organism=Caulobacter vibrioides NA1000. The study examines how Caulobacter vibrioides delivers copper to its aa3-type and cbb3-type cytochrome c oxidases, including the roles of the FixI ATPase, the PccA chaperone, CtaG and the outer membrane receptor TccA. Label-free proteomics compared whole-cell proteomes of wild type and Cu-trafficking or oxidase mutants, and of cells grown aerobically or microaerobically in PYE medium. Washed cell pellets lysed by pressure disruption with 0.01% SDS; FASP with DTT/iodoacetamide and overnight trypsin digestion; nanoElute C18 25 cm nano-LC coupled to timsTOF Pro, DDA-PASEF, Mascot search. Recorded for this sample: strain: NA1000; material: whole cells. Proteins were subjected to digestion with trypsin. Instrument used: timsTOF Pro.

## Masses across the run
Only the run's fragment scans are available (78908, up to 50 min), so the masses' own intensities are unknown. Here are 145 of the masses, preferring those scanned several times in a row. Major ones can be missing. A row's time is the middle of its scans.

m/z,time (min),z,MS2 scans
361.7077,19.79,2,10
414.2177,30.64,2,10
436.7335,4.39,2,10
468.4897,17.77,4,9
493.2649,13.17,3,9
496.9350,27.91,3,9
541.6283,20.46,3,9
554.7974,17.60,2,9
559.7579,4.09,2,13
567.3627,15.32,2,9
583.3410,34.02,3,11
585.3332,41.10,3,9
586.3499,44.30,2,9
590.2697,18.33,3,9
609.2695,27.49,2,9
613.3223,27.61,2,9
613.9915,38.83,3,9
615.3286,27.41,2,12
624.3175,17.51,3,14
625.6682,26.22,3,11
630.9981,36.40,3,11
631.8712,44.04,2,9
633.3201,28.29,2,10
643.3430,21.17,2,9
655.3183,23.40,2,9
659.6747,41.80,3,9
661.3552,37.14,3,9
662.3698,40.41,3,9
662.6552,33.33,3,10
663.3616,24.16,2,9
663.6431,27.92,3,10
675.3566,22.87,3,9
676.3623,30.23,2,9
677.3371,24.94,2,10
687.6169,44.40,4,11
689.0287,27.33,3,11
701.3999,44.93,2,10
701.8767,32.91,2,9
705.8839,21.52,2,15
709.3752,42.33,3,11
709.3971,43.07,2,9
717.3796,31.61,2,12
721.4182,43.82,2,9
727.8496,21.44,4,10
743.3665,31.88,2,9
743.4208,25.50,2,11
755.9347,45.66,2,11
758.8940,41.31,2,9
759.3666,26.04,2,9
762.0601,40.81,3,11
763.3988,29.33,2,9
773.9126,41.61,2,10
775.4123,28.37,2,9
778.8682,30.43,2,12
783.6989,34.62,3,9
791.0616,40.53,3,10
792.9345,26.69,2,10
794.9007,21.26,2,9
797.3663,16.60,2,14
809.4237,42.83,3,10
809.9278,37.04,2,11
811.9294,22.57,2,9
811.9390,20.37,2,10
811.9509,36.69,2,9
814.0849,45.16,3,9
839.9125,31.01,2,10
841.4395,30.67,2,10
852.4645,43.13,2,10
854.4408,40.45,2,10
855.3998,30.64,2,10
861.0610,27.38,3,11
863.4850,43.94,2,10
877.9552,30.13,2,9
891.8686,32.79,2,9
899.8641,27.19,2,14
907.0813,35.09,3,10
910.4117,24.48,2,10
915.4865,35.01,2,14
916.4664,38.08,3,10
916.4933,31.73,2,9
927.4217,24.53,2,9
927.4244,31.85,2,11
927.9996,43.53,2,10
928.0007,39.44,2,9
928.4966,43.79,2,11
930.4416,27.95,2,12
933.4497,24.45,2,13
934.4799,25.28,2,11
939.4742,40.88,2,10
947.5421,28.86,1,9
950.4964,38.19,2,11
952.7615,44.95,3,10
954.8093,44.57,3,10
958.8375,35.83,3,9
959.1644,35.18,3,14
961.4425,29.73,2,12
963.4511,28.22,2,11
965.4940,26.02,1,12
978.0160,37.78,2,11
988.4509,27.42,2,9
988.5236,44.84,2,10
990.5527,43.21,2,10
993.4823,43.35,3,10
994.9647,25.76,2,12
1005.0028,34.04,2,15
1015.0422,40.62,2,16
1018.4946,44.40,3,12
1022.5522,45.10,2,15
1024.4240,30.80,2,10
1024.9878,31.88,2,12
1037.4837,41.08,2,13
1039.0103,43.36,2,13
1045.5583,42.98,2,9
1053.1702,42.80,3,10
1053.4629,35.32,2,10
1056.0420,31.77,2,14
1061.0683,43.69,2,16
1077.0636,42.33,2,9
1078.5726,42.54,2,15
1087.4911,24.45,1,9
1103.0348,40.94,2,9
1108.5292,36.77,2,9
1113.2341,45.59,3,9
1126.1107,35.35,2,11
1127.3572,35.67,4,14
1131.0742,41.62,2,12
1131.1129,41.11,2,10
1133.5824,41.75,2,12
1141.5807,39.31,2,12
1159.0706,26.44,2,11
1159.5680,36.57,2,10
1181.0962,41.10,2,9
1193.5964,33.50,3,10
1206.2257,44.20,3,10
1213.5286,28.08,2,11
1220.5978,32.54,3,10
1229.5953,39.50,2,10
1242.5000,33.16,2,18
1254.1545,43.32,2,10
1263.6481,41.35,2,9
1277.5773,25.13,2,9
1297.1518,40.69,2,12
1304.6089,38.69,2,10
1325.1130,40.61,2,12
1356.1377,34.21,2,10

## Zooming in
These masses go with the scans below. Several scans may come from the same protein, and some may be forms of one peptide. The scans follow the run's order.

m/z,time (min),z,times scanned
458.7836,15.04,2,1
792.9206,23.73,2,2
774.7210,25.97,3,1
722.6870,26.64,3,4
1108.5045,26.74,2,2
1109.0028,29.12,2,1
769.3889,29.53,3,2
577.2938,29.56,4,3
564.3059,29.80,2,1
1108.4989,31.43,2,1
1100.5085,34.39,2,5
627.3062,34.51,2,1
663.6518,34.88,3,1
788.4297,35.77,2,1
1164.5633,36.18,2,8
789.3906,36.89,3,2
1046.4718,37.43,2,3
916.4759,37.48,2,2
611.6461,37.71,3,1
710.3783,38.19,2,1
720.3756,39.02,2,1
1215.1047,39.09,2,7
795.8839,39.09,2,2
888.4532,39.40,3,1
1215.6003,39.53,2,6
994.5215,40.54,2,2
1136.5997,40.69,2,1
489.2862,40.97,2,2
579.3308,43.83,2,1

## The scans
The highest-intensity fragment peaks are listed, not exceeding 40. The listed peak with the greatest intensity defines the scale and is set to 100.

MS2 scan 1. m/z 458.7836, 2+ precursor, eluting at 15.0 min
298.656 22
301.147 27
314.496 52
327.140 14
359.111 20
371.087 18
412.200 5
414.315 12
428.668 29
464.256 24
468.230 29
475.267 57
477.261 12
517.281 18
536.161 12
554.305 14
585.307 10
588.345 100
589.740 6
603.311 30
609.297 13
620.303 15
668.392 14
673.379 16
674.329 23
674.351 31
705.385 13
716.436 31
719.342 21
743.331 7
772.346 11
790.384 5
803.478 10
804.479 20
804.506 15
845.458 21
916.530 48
Peaks accounted for:
  475.267 y5+
  588.345 y6+ +I
  716.436 y7+ +K
  803.478 y8+ +S
Shortlist:
#1 ISKISGGVR 0.99
Protein: TonB-dependent receptor (CCNA_03248, A0A0H3CB68)

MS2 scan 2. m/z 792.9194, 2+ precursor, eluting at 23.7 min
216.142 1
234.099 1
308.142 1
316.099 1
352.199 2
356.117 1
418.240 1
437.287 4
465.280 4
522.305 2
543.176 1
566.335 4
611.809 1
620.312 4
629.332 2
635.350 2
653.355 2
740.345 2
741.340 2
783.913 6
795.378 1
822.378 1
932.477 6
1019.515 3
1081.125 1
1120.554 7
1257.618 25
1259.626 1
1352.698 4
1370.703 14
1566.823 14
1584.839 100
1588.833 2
Peaks accounted for:
  418.240 y4+
  932.477 y9+
  1019.515 y10+ +S
  1120.554 y11+ +T
  1257.618 y12+ +H
  1370.703 y13+ +I
  465.280 b4+
  566.335 b5+ +T
  653.355 b6+ +S
  620.312 y12-H2O++
  1352.698 y13-H2O+
  635.350 b6-H2O+
  437.287 a4+
  783.913 prec-H2O++
  1584.839 prec+
  352.199 internal-IHT
Shortlist:
#1 TLIHTSSEQVASGVR 0.90
Protein: Methyl-accepting chemotaxis protein (CCNA_03247, A0A0H3CEE6)

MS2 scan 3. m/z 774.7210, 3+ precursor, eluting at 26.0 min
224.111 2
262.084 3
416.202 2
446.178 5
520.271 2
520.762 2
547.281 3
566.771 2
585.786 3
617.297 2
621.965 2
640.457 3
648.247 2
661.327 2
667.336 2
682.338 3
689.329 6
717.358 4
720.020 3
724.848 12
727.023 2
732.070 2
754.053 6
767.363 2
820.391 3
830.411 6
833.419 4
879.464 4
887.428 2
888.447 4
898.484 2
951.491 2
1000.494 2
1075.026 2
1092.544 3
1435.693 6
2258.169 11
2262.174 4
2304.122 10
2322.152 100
Peaks accounted for:
  1092.544 y10+
  1435.693 y13+ +PM(ox)V
  446.178 b3+ +RC(cam)E
  830.411 b7+
  887.428 b8+ +G
Shortlist:
#1 RC(cam)ELTGIGPM(ox)VGHNVSHSNIK 0.90
Protein: Large ribosomal subunit protein bL28 (rpmB, B8H0R5)

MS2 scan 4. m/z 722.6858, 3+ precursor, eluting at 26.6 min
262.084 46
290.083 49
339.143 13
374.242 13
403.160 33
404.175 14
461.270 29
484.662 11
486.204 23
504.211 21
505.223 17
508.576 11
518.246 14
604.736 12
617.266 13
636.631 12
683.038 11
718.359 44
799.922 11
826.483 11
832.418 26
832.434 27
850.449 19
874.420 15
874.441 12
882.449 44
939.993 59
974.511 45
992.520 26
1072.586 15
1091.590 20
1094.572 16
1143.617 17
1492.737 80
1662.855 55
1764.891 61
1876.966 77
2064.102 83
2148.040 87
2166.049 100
Peaks accounted for:
  374.242 y3+ +NIK
  461.270 y4+ +S
  718.359 y13++
  1492.737 y14+ +G
  1662.855 y16+ +GI
  882.449 y17++ +T
  1876.966 y18+ +L
  290.083 b2+ +C(cam)E
  403.160 b3+ +L
  504.211 b4+ +T
  850.449 y17-CH4SO++
  486.204 b4-H2O+
  262.084 a2+
  2166.049 prec+
  339.143 internal-HSN
Shortlist:
#1 C(cam)ELTGIGPM(ox)VGHNVSHSNIK 0.90
Protein: Large ribosomal subunit protein bL28 (rpmB, B8H0R5)

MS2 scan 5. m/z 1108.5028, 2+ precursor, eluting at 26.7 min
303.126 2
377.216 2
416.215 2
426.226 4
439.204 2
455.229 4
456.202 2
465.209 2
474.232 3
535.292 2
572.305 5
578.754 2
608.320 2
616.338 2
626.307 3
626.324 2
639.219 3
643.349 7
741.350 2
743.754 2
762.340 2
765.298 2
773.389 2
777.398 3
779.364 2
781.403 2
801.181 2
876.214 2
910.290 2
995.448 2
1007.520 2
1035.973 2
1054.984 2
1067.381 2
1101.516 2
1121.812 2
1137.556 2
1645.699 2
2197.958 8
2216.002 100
Peaks accounted for:
  377.216 y3+ +MVK
  535.292 y5+ +AS
  777.398 y7+ +QN
  1137.556 y10+ +MTQ
  572.305 b6+
  643.349 b7+ +A
  1035.973 y20-NH3++
  455.229 b5-H2O+
  456.202 b5-NH3+
  626.307 b7-NH3+
  2216.002 prec+
Shortlist:
#1 QVSSAVASM(ox)DSMTQQNASMVK 0.80
#2 QVSSAVASMDSM(ox)TQQNASMVK 0.10
Localization is not certain.
Protein: Methyl-accepting chemotaxis protein (CCNA_03247, A0A0H3CEE6)

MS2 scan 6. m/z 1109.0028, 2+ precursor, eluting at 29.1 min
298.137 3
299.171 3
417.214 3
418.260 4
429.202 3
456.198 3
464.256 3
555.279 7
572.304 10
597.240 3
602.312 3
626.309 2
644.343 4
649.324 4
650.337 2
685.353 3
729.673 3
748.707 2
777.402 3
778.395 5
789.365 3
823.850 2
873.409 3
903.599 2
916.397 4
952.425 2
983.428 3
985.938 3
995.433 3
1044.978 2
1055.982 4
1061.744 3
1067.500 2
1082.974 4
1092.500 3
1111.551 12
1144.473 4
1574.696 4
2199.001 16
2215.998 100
Peaks accounted for:
  464.256 y4+
  649.324 y6+ +NA
  777.402 y7+ +Q
  572.304 b6+
  985.938 y19-H2O++
  298.137 b3-NH3+
  555.279 b6-NH3+
  626.309 b7-NH3+
  2215.998 prec+
Shortlist:
#1 QVSSAVASM(ox)DSMTQQNASMVK with an M+1 precursor 0.35
#2 QVSSAVASMDSM(ox)TQQNASMVK with an M+1 precursor 0.15
#3 QVSSAVASM(ox)DSMTQ(deam)QNASMVK 0.05
#4 anything else 0.45
Protein: Methyl-accepting chemotaxis protein (CCNA_03247, A0A0H3CEE6), if the peptide is right

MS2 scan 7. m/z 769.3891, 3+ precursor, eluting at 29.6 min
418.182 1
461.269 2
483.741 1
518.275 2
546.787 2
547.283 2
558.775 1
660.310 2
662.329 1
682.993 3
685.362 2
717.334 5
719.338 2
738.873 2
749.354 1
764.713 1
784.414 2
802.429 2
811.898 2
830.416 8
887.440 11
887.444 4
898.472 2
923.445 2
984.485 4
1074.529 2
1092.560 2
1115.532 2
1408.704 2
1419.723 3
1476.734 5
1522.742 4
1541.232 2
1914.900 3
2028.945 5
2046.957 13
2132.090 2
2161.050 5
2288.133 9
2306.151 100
Relative to scan 3, the neutral mass is about 16.00 Da lighter. The peaks in common include that scan's b7+, b8+ and y10+. Moved by the same mass: scan 3's y13+ to 1419.723.
Peaks accounted for:
  461.269 y4+
  685.362 y6+ +SH
  898.472 y8+ +NV
  518.275 y9++ +H
  1092.560 y10+ +G
  546.787 y10++
  1419.723 y13+ +PMV
  1476.734 y14+ +G
  738.873 y14++
  660.310 b5+
  717.334 b6+ +G
  830.416 b7+ +I
  887.440 b8+ +G
  984.485 b9+ +P
  1115.532 b10+ +M
  1408.704 b13+ +VGH
  1522.742 b14+ +N
  923.445 b17++ +VSH
  2046.957 b19+ +SN
  1074.529 y10-H2O+
  483.741 b9-H2O++
  1914.900 b18-H2O+
  2028.945 b19-H2O+
  418.182 a3+
  802.429 a7+
  2306.151 prec+
Shortlist:
#1 RC(cam)ELTGIGPMVGHNVSHSNIK 0.99
Protein: Large ribosomal subunit protein bL28 (rpmB, B8H0R5)

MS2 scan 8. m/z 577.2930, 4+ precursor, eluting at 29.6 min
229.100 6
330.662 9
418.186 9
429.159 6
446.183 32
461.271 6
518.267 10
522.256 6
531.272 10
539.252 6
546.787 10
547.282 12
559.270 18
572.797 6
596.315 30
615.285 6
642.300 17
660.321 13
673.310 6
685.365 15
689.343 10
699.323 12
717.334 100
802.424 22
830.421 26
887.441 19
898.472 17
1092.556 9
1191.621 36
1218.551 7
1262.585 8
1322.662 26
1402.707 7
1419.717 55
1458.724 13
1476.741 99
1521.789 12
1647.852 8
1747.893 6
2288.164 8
Same neutral mass as scan 7, at another charge and at about the same time. Recurring here: that scan's y4+, y6+, y8+, y9++, y10+, y10++, y13+ and y14+.
Peaks accounted for:
  461.271 y4+
  685.365 y6+ +SH
  898.472 y8+ +NV
  518.267 y9++ +H
  1092.556 y10+ +G
  546.787 y10++
  1191.621 y11+ +V
  596.315 y11++
  1322.662 y12+ +M
  1419.717 y13+ +P
  1476.741 y14+ +G
  1747.893 y17+ +TGI
  446.183 b3+ +RC(cam)E
  559.270 b4+ +L
  660.321 b5+ +T
  330.662 b5++
  717.334 b6+ +G
  830.421 b7+ +I
  887.441 b8+ +G
  1402.707 y13-NH3+
  1458.724 y14-H2O+
  429.159 b3-NH3+
  642.300 b5-H2O+
  699.323 b6-H2O+
  418.186 a3+
  531.272 a4+
  689.343 a6+
  802.424 a7+
  572.797 prec-H2O++++
  229.100 internal-PM
Shortlist:
#1 RC(cam)ELTGIGPMVGHNVSHSNIK 0.99
Protein: Large ribosomal subunit protein bL28 (rpmB, B8H0R5)

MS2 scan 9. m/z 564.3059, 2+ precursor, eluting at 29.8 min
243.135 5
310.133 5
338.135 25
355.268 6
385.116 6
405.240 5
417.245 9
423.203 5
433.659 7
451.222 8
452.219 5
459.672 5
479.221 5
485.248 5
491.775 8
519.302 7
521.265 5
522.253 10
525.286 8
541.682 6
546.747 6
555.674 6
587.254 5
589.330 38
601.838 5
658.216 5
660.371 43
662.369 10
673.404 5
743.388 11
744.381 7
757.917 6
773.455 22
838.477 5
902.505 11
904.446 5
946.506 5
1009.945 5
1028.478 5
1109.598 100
Peaks accounted for:
  417.245 y3+ +LER
  589.330 y5+ +AT
  660.371 y6+ +A
  773.455 y7+ +L
  902.505 y8+ +E
  338.135 b3-NH3+
  451.222 b4-NH3+
  521.265 b5-H2O+
  522.253 b5-NH3+
Shortlist:
#1 QPELAATLER 0.99
Protein: Glutathione hydrolase proenzyme (CCNA_00103, A0A0H3C2R7)

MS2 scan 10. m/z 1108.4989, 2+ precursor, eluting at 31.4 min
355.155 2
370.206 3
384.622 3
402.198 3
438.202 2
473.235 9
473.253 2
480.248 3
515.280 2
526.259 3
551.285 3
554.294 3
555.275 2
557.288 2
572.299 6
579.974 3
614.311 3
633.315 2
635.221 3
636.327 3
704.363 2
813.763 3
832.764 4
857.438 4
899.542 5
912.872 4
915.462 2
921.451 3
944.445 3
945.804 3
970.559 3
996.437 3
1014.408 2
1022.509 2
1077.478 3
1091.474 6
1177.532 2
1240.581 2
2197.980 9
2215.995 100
Peaks accounted for:
  480.248 y4+
  551.285 y5+ +A
  921.451 y8+ +QQN
  1022.509 y9+ +T
  1240.581 y11+ +SM
  402.198 b4+
  473.235 b5+ +A
  572.299 b6+ +V
  554.294 b6-H2O+
  555.275 b6-NH3+
  2215.995 prec+
Shortlist:
#1 QVSSAVASMDSMTQQNASM(ox)VK 0.90
Protein: Methyl-accepting chemotaxis protein (CCNA_03247, A0A0H3CEE6)

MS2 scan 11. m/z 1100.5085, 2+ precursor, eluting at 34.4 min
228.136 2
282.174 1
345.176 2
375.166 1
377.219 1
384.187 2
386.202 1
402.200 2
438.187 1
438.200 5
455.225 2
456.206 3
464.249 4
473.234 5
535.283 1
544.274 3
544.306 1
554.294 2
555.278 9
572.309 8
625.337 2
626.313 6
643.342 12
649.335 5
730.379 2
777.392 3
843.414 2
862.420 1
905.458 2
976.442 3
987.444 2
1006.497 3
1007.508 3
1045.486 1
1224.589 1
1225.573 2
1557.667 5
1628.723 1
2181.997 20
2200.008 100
Compared with scan 10, this peptide measures about 15.98 Da lighter. Shared peaks include scan 10's b4+, b5+ and b6+. Moved by the same mass: that scan's y8+ to 905.458, y11+ to 1224.589.
Peaks accounted for:
  377.219 y3+ +MVK
  464.249 y4+ +S
  535.283 y5+ +A
  649.335 y6+ +N
  777.392 y7+ +Q
  905.458 y8+ +Q
  1006.497 y9+ +T
  1224.589 y11+ +SM
  1557.667 y14+ +SMD
  1628.723 y15+ +A
  228.136 b2+ +QV
  402.200 b4+ +SS
  473.234 b5+ +A
  572.309 b6+ +V
  643.342 b7+ +A
  730.379 b8+ +S
  976.442 b10+ +MD
  384.187 b4-H2O+
  455.225 b5-H2O+
  456.206 b5-NH3+
  554.294 b6-H2O+
  555.278 b6-NH3+
  625.337 b7-H2O+
  626.313 b7-NH3+
  843.414 b9-H2O+
  544.306 a6+
  2200.008 prec+
  345.176 internal-VSSA
  1007.508 y9+ isotope
Shortlist:
#1 QVSSAVASMDSMTQQNASMVK 0.95
Protein: Methyl-accepting chemotaxis protein (CCNA_03247, A0A0H3CEE6)

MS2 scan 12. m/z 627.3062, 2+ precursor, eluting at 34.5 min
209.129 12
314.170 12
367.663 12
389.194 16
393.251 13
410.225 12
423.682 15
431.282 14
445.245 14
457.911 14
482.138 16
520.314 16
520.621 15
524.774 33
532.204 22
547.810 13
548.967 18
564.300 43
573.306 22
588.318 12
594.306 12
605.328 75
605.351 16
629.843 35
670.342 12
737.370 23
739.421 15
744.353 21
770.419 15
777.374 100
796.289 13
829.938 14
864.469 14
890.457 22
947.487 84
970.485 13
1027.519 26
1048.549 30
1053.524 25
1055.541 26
Peaks accounted for:
  393.251 y3+ +FVK
  605.328 y5+ +PD
  777.374 y7+ +GD
  389.194 y7++
  890.457 y8+ +L
  1053.524 y9+ +Y
Shortlist:
#1 AEYLGDPDFVK 0.99
Protein: Glutathione hydrolase proenzyme (CCNA_00103, A0A0H3C2R7)

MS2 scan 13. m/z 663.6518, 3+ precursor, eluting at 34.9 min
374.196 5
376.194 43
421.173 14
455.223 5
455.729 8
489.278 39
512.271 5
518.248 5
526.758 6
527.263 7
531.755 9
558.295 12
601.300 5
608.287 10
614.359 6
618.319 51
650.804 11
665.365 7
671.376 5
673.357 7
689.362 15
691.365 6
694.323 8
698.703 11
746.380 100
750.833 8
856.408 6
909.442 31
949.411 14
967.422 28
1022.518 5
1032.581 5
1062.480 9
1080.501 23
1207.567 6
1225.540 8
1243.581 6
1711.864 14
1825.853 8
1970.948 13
Peaks accounted for:
  376.194 y4+
  489.278 y5+ +L
  618.319 y6+ +E
  689.362 y7+ +A
  746.380 y8+ +G
  909.442 y9+ +Y
  455.223 y9++
  1022.518 y10+ +L
  1825.853 y18+
  694.323 b6+
  967.422 b9+ +DGT
  1080.501 b10+ +L
  1243.581 b11+ +Y
  650.804 b12++ +G
  750.833 b14++ +AE
  601.300 y6-NH3+
  949.411 b9-H2O+
  1062.480 b10-H2O+
  531.755 b10-H2O++
  1225.540 b11-H2O+
  421.173 internal-YGAE
Shortlist:
#1 YDMGKVDGTLYGAELGGSR 0.99
Protein: TonB-dependent receptor (CCNA_03248, A0A0H3CB68)

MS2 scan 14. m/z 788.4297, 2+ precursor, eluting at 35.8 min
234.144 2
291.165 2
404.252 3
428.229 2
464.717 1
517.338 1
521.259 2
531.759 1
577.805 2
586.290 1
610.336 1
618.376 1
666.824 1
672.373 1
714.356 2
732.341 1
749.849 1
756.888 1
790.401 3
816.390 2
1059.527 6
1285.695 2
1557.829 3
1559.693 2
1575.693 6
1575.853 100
Peaks accounted for:
  234.144 y2+ +SK
  291.165 y3+ +G
  404.252 y4+ +I
  517.338 y5+ +L
  618.376 y6+ +T
  428.229 b4+
  586.290 b6+ +TG
  714.356 b7+ +Q
  1059.527 b10+ +MLT
  1285.695 b12+ +LI
  521.259 b10-H2O++
  577.805 b11-H2O++
  1575.853 prec+
Shortlist:
#1 RVGDTGQMLTLIGSK 0.99
Protein: Methyl-accepting chemotaxis protein (CCNA_03247, A0A0H3CEE6)

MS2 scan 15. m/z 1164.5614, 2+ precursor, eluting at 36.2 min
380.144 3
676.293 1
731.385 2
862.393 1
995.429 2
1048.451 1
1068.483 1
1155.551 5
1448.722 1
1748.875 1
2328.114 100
Peaks accounted for:
  731.385 y6+
  1448.722 y13+
  1748.875 y16+ +NSV
  380.144 b3+ +TYD
  995.429 b9+
  676.293 b6-H2O+
  862.393 b8-H2O+
  1048.451 b10-H2O+
  1155.551 prec-H2O++
  2328.114 prec+
Shortlist:
#1 TYDVTNSVDAPYASINYHIGK 0.90
Protein: TonB-dependent receptor (CCNA_03248, A0A0H3CB68)

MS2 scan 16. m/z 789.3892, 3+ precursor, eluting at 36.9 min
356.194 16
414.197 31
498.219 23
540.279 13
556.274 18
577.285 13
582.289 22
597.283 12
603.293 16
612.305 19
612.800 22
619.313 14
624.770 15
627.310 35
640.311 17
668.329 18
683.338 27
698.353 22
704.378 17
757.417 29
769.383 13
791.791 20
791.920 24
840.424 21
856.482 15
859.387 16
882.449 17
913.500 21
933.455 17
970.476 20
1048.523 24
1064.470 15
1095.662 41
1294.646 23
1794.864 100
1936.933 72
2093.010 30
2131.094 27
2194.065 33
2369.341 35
Peaks accounted for:
  757.417 y7+
  856.482 y8+ +V
  913.500 y9+ +G
  933.455 y18++
  1936.933 y19+ +A
  2093.010 y21+ +GV
  2194.065 y22+ +T
  1794.864 b20+
Shortlist:
#1 TATGVAATQDGM(ox)VAYGVGGALFHR 0.90
Protein: TonB-dependent receptor (CCNA_03248, A0A0H3CB68)

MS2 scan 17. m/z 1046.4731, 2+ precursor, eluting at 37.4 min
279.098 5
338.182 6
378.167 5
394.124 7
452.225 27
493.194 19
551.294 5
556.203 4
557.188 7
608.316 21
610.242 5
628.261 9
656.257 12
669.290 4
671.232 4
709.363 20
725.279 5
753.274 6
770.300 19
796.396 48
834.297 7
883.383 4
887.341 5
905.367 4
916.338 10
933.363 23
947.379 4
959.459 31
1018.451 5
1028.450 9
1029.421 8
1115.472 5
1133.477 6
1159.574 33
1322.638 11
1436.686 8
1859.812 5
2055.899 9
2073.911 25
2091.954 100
Peaks accounted for:
  338.182 y2+ +YR
  452.225 y3+ +N
  551.294 y4+ +V
  608.316 y5+ +G
  709.363 y6+ +T
  796.396 y7+ +S
  959.459 y8+ +Y
  1159.574 y10+ +LS
  1322.638 y11+ +Y
  1436.686 y12+ +N
  378.167 b3+ +VDY
  493.194 b4+ +D
  656.257 b5+ +Y
  770.300 b6+ +N
  933.363 b7+ +Y
  1133.477 b9+ +LS
  1859.812 y15-H2O+
  753.274 b6-NH3+
  916.338 b7-NH3+
  1029.421 b8-NH3+
  1115.472 b9-H2O+
  628.261 a5+
  905.367 a7+
  279.098 internal-DY
  394.124 internal-DYD
  556.203 internal-YDYN
  557.188 internal-DYDY
Shortlist:
#1 VDYDYNYLSYSTGVNYR 0.99
Protein: TonB-dependent receptor (CCNA_03248, A0A0H3CB68)

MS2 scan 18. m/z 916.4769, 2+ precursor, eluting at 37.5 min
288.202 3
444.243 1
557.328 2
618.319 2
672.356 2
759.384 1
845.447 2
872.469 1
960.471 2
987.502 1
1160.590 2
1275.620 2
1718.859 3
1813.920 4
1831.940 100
Peaks accounted for:
  288.202 y2+ +LR
  618.319 y5+ +TND
  845.447 y7+ +NI
  960.471 y8+ +D
  1160.590 y10+ +SL
  1275.620 y11+ +D
  1718.859 y15+
  444.243 b4+
  557.328 b5+ +I
  672.356 b6+ +D
  759.384 b7+ +S
  872.469 b8+ +L
  987.502 b9+ +D
  1831.940 prec+
Shortlist:
#1 IKSDIDSLDNITNDLR 0.99
Protein: TonB-dependent receptor (CCNA_03248, A0A0H3CB68)

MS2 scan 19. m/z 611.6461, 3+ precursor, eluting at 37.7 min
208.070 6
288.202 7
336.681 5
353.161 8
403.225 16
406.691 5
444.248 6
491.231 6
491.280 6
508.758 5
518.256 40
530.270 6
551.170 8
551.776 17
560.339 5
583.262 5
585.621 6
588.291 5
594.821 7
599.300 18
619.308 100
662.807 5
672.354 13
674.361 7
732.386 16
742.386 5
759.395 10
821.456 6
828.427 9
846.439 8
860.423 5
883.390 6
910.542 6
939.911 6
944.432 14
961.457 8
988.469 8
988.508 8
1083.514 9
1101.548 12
Relative to scan 18, the neutral mass is about 0.98 Da heavier. Shared peaks include scan 18's b4+, b6+, b7+ and y2+. Moved by the same mass: scan 18's y5+ to 619.308, y7+ to 846.439, y8+ to 961.457.
Peaks accounted for:
  288.202 y2+ +LR
  403.225 y3+ +D
  518.256 y4+ +N(deam)
  619.308 y5+ +T
  732.386 y6+ +I
  846.439 y7+ +N
  961.457 y8+ +D
  860.423 y15++
  444.248 b4+
  672.354 b6+ +ID
  336.681 b6++
  759.395 b7+ +S
  1101.548 b10+ +LDN
  828.427 y7-H2O+
  944.432 y8-NH3+
  1083.514 b10-H2O+
  599.300 b11-NH3++
Shortlist:
#1 IKSDIDSLDNITN(deam)DLR 0.99
Protein: TonB-dependent receptor (CCNA_03248, A0A0H3CB68)

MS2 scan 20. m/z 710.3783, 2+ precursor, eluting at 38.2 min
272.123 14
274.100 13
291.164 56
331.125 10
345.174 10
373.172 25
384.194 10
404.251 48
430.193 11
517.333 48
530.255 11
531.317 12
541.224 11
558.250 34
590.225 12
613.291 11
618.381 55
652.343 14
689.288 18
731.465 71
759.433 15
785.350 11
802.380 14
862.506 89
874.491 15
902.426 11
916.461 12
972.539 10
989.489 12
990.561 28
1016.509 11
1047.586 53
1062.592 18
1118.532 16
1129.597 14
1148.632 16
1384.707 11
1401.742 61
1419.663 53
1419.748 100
Compared with scan 14, this peptide measures about 156.10 Da lighter. Shared peaks include scan 14's y3+, y4+, y5+ and y6+. Moved by the same mass: scan 14's b4+ to 272.123 (b3+ here), b6+ to 430.193 (b5+ here), b7+ to 558.250 (b6+ here), b12+ to 1129.597 (b11+ here).
Peaks accounted for:
  291.164 y3+ +GSK
  404.251 y4+ +I
  517.333 y5+ +L
  618.381 y6+ +T
  731.465 y7+ +L
  862.506 y8+ +M
  990.561 y9+ +Q
  1047.586 y10+ +G
  1148.632 y11+ +T
  272.123 b3+ +VGD
  373.172 b4+ +T
  430.193 b5+ +G
  558.250 b6+ +Q
  689.288 b7+ +M
  802.380 b8+ +L
  1016.509 b10+ +TL
  1129.597 b11+ +I
  972.539 y9-H2O+
  652.343 y13-NH3++
  541.224 b6-NH3+
  785.350 b8-NH3+
  345.174 a4+
  530.255 a6+
  1419.748 prec+
  331.125 internal-GDTG
Shortlist:
#1 VGDTGQMLTLIGSK 0.99
Protein: Methyl-accepting chemotaxis protein (CCNA_03247, A0A0H3CEE6)

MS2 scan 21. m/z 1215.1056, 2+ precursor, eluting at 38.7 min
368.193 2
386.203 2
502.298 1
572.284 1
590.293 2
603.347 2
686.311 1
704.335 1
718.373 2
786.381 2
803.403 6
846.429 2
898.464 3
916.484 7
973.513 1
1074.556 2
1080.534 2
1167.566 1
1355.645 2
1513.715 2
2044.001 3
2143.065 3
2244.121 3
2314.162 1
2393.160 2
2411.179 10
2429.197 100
Peaks accounted for:
  502.298 y4+
  603.347 y5+ +T
  718.373 y6+ +D
  846.429 y7+ +Q
  1080.534 y9+ +YA
  1167.566 y10+ +S
  1355.645 y12+ +TS
  1513.715 y14+ +GT
  2044.001 y19+
  2143.065 y20+ +V
  2244.121 y21+ +T
  386.203 b4+
  590.293 b6+ +GF
  704.335 b7+ +N
  803.403 b8+ +V
  916.484 b9+ +I
  973.513 b10+ +G
  1074.556 b11+ +T
  368.193 b4-H2O+
  572.284 b6-H2O+
  786.381 b8-NH3+
  2429.197 prec+
Shortlist:
#1 NATVGFNVIGTTSSYAQDTNQLK 0.99
Protein: TonB-dependent receptor (CCNA_03248, A0A0H3CB68)

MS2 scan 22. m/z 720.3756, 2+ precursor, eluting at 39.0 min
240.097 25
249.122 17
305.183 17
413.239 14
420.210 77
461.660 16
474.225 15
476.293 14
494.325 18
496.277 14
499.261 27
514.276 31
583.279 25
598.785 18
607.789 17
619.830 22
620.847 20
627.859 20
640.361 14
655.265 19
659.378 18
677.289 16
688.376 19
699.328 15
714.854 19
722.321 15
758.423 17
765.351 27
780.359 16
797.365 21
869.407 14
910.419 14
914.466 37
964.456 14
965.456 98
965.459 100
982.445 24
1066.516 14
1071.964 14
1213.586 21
Peaks accounted for:
  305.183 y3+ +TGK
  420.210 y4+ +N(deam)
  583.279 y5+ +Y
  797.365 y7+ +VD
  965.456 y9+ +PA
  1066.516 y10+ +T
  1213.586 y11+ +F
  474.225 y9-H2O++
  598.785 y11-NH3++
Shortlist:
#1 LLFTPAVDYN(deam)TGK 0.98
Protein: TonB-dependent receptor (CCNA_03248, A0A0H3CB68)

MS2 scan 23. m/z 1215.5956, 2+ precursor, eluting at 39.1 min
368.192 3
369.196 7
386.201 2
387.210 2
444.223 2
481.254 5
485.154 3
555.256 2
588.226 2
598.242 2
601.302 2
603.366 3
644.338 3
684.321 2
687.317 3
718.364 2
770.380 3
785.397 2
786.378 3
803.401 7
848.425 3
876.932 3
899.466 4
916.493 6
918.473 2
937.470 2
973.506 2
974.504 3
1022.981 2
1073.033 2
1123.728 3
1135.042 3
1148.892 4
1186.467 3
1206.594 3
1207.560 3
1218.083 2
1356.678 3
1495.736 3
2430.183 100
Peaks accounted for:
  718.364 y6+
  1022.981 y19++
  386.201 b4+
  803.401 b8+
  916.493 b9+ +I
  973.506 b10+ +G
  368.192 b4-H2O+
  687.317 b7-NH3+
  785.397 b8-H2O+
  786.378 b8-NH3+
  899.466 b9-NH3+
  1495.736 b15-NH3+
  1206.594 prec-H2O++
Shortlist:
#1 NATVGFNVIGTTSSYAQ(deam)DTNQLK 0.40
#2 NATVGFNVIGTTSSYAQDTN(deam)QLK 0.05
#3 anything else 0.55
Localization is not certain.
Protein: TonB-dependent receptor (CCNA_03248, A0A0H3CB68), if the peptide is right

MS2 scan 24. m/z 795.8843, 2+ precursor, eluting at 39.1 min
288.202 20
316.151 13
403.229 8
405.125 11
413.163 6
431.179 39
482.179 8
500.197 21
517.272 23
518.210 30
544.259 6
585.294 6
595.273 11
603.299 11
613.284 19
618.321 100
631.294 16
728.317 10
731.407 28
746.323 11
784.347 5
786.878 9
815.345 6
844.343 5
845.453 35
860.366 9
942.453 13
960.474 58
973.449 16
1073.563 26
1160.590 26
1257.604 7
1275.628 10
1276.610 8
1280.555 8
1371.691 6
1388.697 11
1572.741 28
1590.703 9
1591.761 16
Against scan 18, this peptide measures about 241.19 Da lighter. The peaks in common include that scan's y2+, y5+, y7+, y8+, y10+ and y11+. Shifted by that mass: that scan's b5+ to 316.151 (b3+ here), b6+ to 431.179 (b4+ here), b7+ to 518.210 (b5+ here), b8+ to 631.294 (b6+ here), b9+ to 746.323 (b7+ here).
Peaks accounted for:
  288.202 y2+ +LR
  403.229 y3+ +D
  517.272 y4+ +N
  618.321 y5+ +T
  731.407 y6+ +I
  845.453 y7+ +N
  960.474 y8+ +D
  1073.563 y9+ +L
  1160.590 y10+ +S
  1275.628 y11+ +D
  1388.697 y12+ +I
  316.151 b3+ +SDI
  431.179 b4+ +D
  518.210 b5+ +S
  631.294 b6+ +L
  746.323 b7+ +D
  860.366 b8+ +N
  973.449 b9+ +I
  942.453 y8-H2O+
  1257.604 y11-H2O+
  1371.691 y12-NH3+
  413.163 b4-H2O+
  500.197 b5-H2O+
  613.284 b6-H2O+
  728.317 b7-H2O+
  603.299 a6+
  786.878 prec-H2O++
Shortlist:
#1 SDIDSLDNITNDLR 0.99
Protein: TonB-dependent receptor (CCNA_03248, A0A0H3CB68)

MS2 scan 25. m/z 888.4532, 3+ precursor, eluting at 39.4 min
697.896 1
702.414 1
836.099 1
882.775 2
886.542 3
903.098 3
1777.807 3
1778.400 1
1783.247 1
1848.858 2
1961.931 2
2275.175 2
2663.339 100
Peaks accounted for:
  702.414 y6+
  886.542 y8+ +AL
  2275.175 y21+
  1777.807 b17+
  1848.858 b18+ +A
  1961.931 b19+ +L
  882.775 prec-NH3+++
  2663.339 prec+
Shortlist:
#1 ASTESSNHSQQIHADALALETAILR 0.60
#2 anything else 0.40
Protein: Methyl-accepting chemotaxis protein (CCNA_03247, A0A0H3CEE6), if the peptide is right

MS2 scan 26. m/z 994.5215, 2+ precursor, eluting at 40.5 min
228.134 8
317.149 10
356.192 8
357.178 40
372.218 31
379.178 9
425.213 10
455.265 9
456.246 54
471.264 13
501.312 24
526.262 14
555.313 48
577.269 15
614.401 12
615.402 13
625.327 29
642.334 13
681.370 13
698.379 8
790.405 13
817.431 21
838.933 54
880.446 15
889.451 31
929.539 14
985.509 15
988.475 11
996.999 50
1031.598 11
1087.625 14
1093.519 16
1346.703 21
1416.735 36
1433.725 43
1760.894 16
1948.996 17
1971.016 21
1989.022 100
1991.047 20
Peaks accounted for:
  501.312 y4+
  614.401 y5+ +L
  929.539 y8+ +TDV
  1087.625 y10+ +GT
  1346.703 y13+ +GSD
  1433.725 y14+ +S
  1760.894 y17+ +Q(deam)VV
  228.134 b2+ +NI
  357.178 b3+ +Q(deam)
  456.246 b4+ +V
  555.313 b5+ +V
  642.334 b6+ +S
  625.327 b6-NH3+
  681.370 b7-H2O+
  985.509 prec-H2O++
Shortlist:
#1 NIQ(deam)VVSGSDGTTDVLNIVR 0.95
Protein: TonB-dependent receptor (CCNA_03248, A0A0H3CB68)

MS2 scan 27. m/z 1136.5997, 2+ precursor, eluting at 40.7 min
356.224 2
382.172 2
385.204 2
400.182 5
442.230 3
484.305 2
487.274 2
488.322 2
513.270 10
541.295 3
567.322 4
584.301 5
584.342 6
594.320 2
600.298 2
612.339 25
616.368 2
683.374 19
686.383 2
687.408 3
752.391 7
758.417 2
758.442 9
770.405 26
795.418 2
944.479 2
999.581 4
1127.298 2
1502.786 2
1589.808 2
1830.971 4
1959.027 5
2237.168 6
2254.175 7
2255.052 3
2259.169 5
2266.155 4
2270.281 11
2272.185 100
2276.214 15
Peaks accounted for:
  616.368 y5+
  687.408 y6+ +A
  758.442 y7+ +A
  999.581 y10+ +GAL
  1502.786 y14+
  1589.808 y15+ +S
  795.418 y15++
  1830.971 y18+ +AVA
  944.479 y19++ +G
  1959.027 y20+ +A
  385.204 b4+
  442.230 b5+ +G
  513.270 b6+ +A
  612.339 b7+ +V
  683.374 b8+ +A
  770.405 b9+ +S
  594.320 b7-H2O+
  752.391 b9-H2O+
  584.342 a7+
  2272.185 prec+
  400.182 internal-AAQE
Shortlist:
#1 ALEAGAVASPDQYGALAAQEVLK 0.99
Protein: Glutathione hydrolase proenzyme (CCNA_00103, A0A0H3C2R7)

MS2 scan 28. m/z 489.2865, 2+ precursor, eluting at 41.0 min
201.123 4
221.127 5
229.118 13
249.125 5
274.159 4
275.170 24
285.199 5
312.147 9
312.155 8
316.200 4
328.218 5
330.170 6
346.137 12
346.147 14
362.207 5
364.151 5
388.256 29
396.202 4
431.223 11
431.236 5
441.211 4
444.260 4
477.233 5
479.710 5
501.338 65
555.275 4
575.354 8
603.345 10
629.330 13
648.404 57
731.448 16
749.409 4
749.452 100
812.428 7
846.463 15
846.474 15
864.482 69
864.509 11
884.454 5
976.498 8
Peaks accounted for:
  275.170 y3+ +GAK
  388.256 y4+ +L
  501.338 y5+ +L
  648.404 y6+ +F
  749.452 y7+ +T
  864.482 y8+ +D
  229.118 b2+ +LD
  330.170 b3+ +T
  477.233 b4+ +F
  731.448 y7-H2O+
  846.474 y8-H2O+
  312.155 b3-H2O+
  201.123 a2+
  221.127 internal-TF-CO
  249.125 internal-TF
  346.137 internal-DTF-H2O
  362.207 internal-TFL
  364.151 internal-DTF
Shortlist:
#1 LDTFLLGAK 0.99
Protein: Large ribosomal subunit protein bL28 (rpmB, B8H0R5)

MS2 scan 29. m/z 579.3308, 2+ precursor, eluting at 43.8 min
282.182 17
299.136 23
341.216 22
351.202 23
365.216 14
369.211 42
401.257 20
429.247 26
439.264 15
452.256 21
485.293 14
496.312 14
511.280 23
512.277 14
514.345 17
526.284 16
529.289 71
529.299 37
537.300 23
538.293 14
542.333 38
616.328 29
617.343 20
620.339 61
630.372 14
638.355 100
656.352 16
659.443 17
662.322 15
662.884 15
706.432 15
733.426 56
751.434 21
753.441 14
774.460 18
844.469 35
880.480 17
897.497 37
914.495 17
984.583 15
Peaks accounted for:
  529.299 y5+
  616.328 y6+ +S
  897.497 y9+ +PAL
  429.247 b4+
  542.333 b5+ +L
  511.280 y5-H2O+
  512.277 y5-NH3+
  880.480 b9-H2O+
  401.257 a4+
  282.182 internal-LPA
  369.211 internal-PALS
  537.300 internal-PALSPA
Shortlist:
#1 FLPALSPATLQ 0.80
#2 anything else 0.20
Protein: Large ribosomal subunit protein bL28 (rpmB, B8H0R5), if the peptide is right

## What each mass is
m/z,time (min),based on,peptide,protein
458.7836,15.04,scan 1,ISKISGGVR,TonB-dependent receptor (A0A0H3CB68)
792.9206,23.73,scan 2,TLIHTSSEQVASGVR,Methyl-accepting chemotaxis protein (A0A0H3CEE6)
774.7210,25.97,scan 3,RC(cam)ELTGIGPM(ox)VGHNVSHSNIK,rpmB
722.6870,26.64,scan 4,C(cam)ELTGIGPM(ox)VGHNVSHSNIK,rpmB
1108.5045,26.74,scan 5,QVSSAVASM(ox)DSMTQQNASMVK (site uncertain),Methyl-accepting chemotaxis protein (A0A0H3CEE6)
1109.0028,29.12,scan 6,QVSSAVASM(ox)DSMTQQNASMVK with an M+1 precursor (only a guess),"Methyl-accepting chemotaxis protein (A0A0H3CEE6), if the peptide is right"
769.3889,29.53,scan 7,RC(cam)ELTGIGPMVGHNVSHSNIK,rpmB
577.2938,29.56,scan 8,RC(cam)ELTGIGPMVGHNVSHSNIK,rpmB
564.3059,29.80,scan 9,QPELAATLER,Glutathione hydrolase proenzyme (A0A0H3C2R7)
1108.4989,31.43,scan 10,QVSSAVASMDSMTQQNASM(ox)VK,Methyl-accepting chemotaxis protein (A0A0H3CEE6)
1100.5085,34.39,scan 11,QVSSAVASMDSMTQQNASMVK,Methyl-accepting chemotaxis protein (A0A0H3CEE6)
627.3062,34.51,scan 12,AEYLGDPDFVK,Glutathione hydrolase proenzyme (A0A0H3C2R7)
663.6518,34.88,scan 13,YDMGKVDGTLYGAELGGSR,TonB-dependent receptor (A0A0H3CB68)
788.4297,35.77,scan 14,RVGDTGQMLTLIGSK,Methyl-accepting chemotaxis protein (A0A0H3CEE6)
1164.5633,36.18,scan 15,TYDVTNSVDAPYASINYHIGK,TonB-dependent receptor (A0A0H3CB68)
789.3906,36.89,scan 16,TATGVAATQDGM(ox)VAYGVGGALFHR,TonB-dependent receptor (A0A0H3CB68)
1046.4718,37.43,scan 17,VDYDYNYLSYSTGVNYR,TonB-dependent receptor (A0A0H3CB68)
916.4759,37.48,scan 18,IKSDIDSLDNITNDLR,TonB-dependent receptor (A0A0H3CB68)
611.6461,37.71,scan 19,IKSDIDSLDNITN(deam)DLR,TonB-dependent receptor (A0A0H3CB68)
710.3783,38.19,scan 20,VGDTGQMLTLIGSK,Methyl-accepting chemotaxis protein (A0A0H3CEE6)
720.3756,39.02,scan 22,LLFTPAVDYN(deam)TGK,TonB-dependent receptor (A0A0H3CB68)
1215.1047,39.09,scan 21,NATVGFNVIGTTSSYAQDTNQLK,TonB-dependent receptor (A0A0H3CB68)
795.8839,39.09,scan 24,SDIDSLDNITNDLR,TonB-dependent receptor (A0A0H3CB68)
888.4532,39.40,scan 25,ASTESSNHSQQIHADALALETAILR (uncertain),"Methyl-accepting chemotaxis protein (A0A0H3CEE6), if the peptide is right"
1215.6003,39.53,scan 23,NATVGFNVIGTTSSYAQ(deam)DTNQLK (only a guess),"TonB-dependent receptor (A0A0H3CB68), if the peptide is right"
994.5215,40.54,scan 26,NIQ(deam)VVSGSDGTTDVLNIVR,TonB-dependent receptor (A0A0H3CB68)
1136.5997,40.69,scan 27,ALEAGAVASPDQYGALAAQEVLK,Glutathione hydrolase proenzyme (A0A0H3C2R7)
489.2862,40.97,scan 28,LDTFLLGAK,rpmB
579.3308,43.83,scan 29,FLPALSPATLQ (uncertain),"rpmB, if the peptide is right"

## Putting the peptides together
- Scans 1, 13, 15, 16, 17, 18, 19, 21, 22, 24 and 26: 10 peptides of TonB-dependent receptor (CCNA_03248, A0A0H3CB68). These scans cover residues 347-355, 409-424, 475-519, 528-546, 578-594, 616-628, 668-686 and 749-771 of its 837 residues. Scan 23 may belong here too.
- Scans 2, 5, 10, 11, 14 and 20: 4 peptides of Methyl-accepting chemotaxis protein (CCNA_03247, A0A0H3CEE6). These scans cover residues 492-521 and 545-565 of its 613 residues. Scans 6 and 25 may belong here too.
- Scans 3, 4, 7, 8 and 28: 3 peptides of Large ribosomal subunit protein bL28 (rpmB, B8H0R5). These scans cover residues 4-24 and 65-73 of its 99 residues. Scan 29 may belong here too.
- Scans 9, 12 and 27: 3 peptides of Glutathione hydrolase proenzyme (CCNA_00103, A0A0H3C2R7). These scans cover residues 35-57, 208-217 and 326-336 of its 565 residues.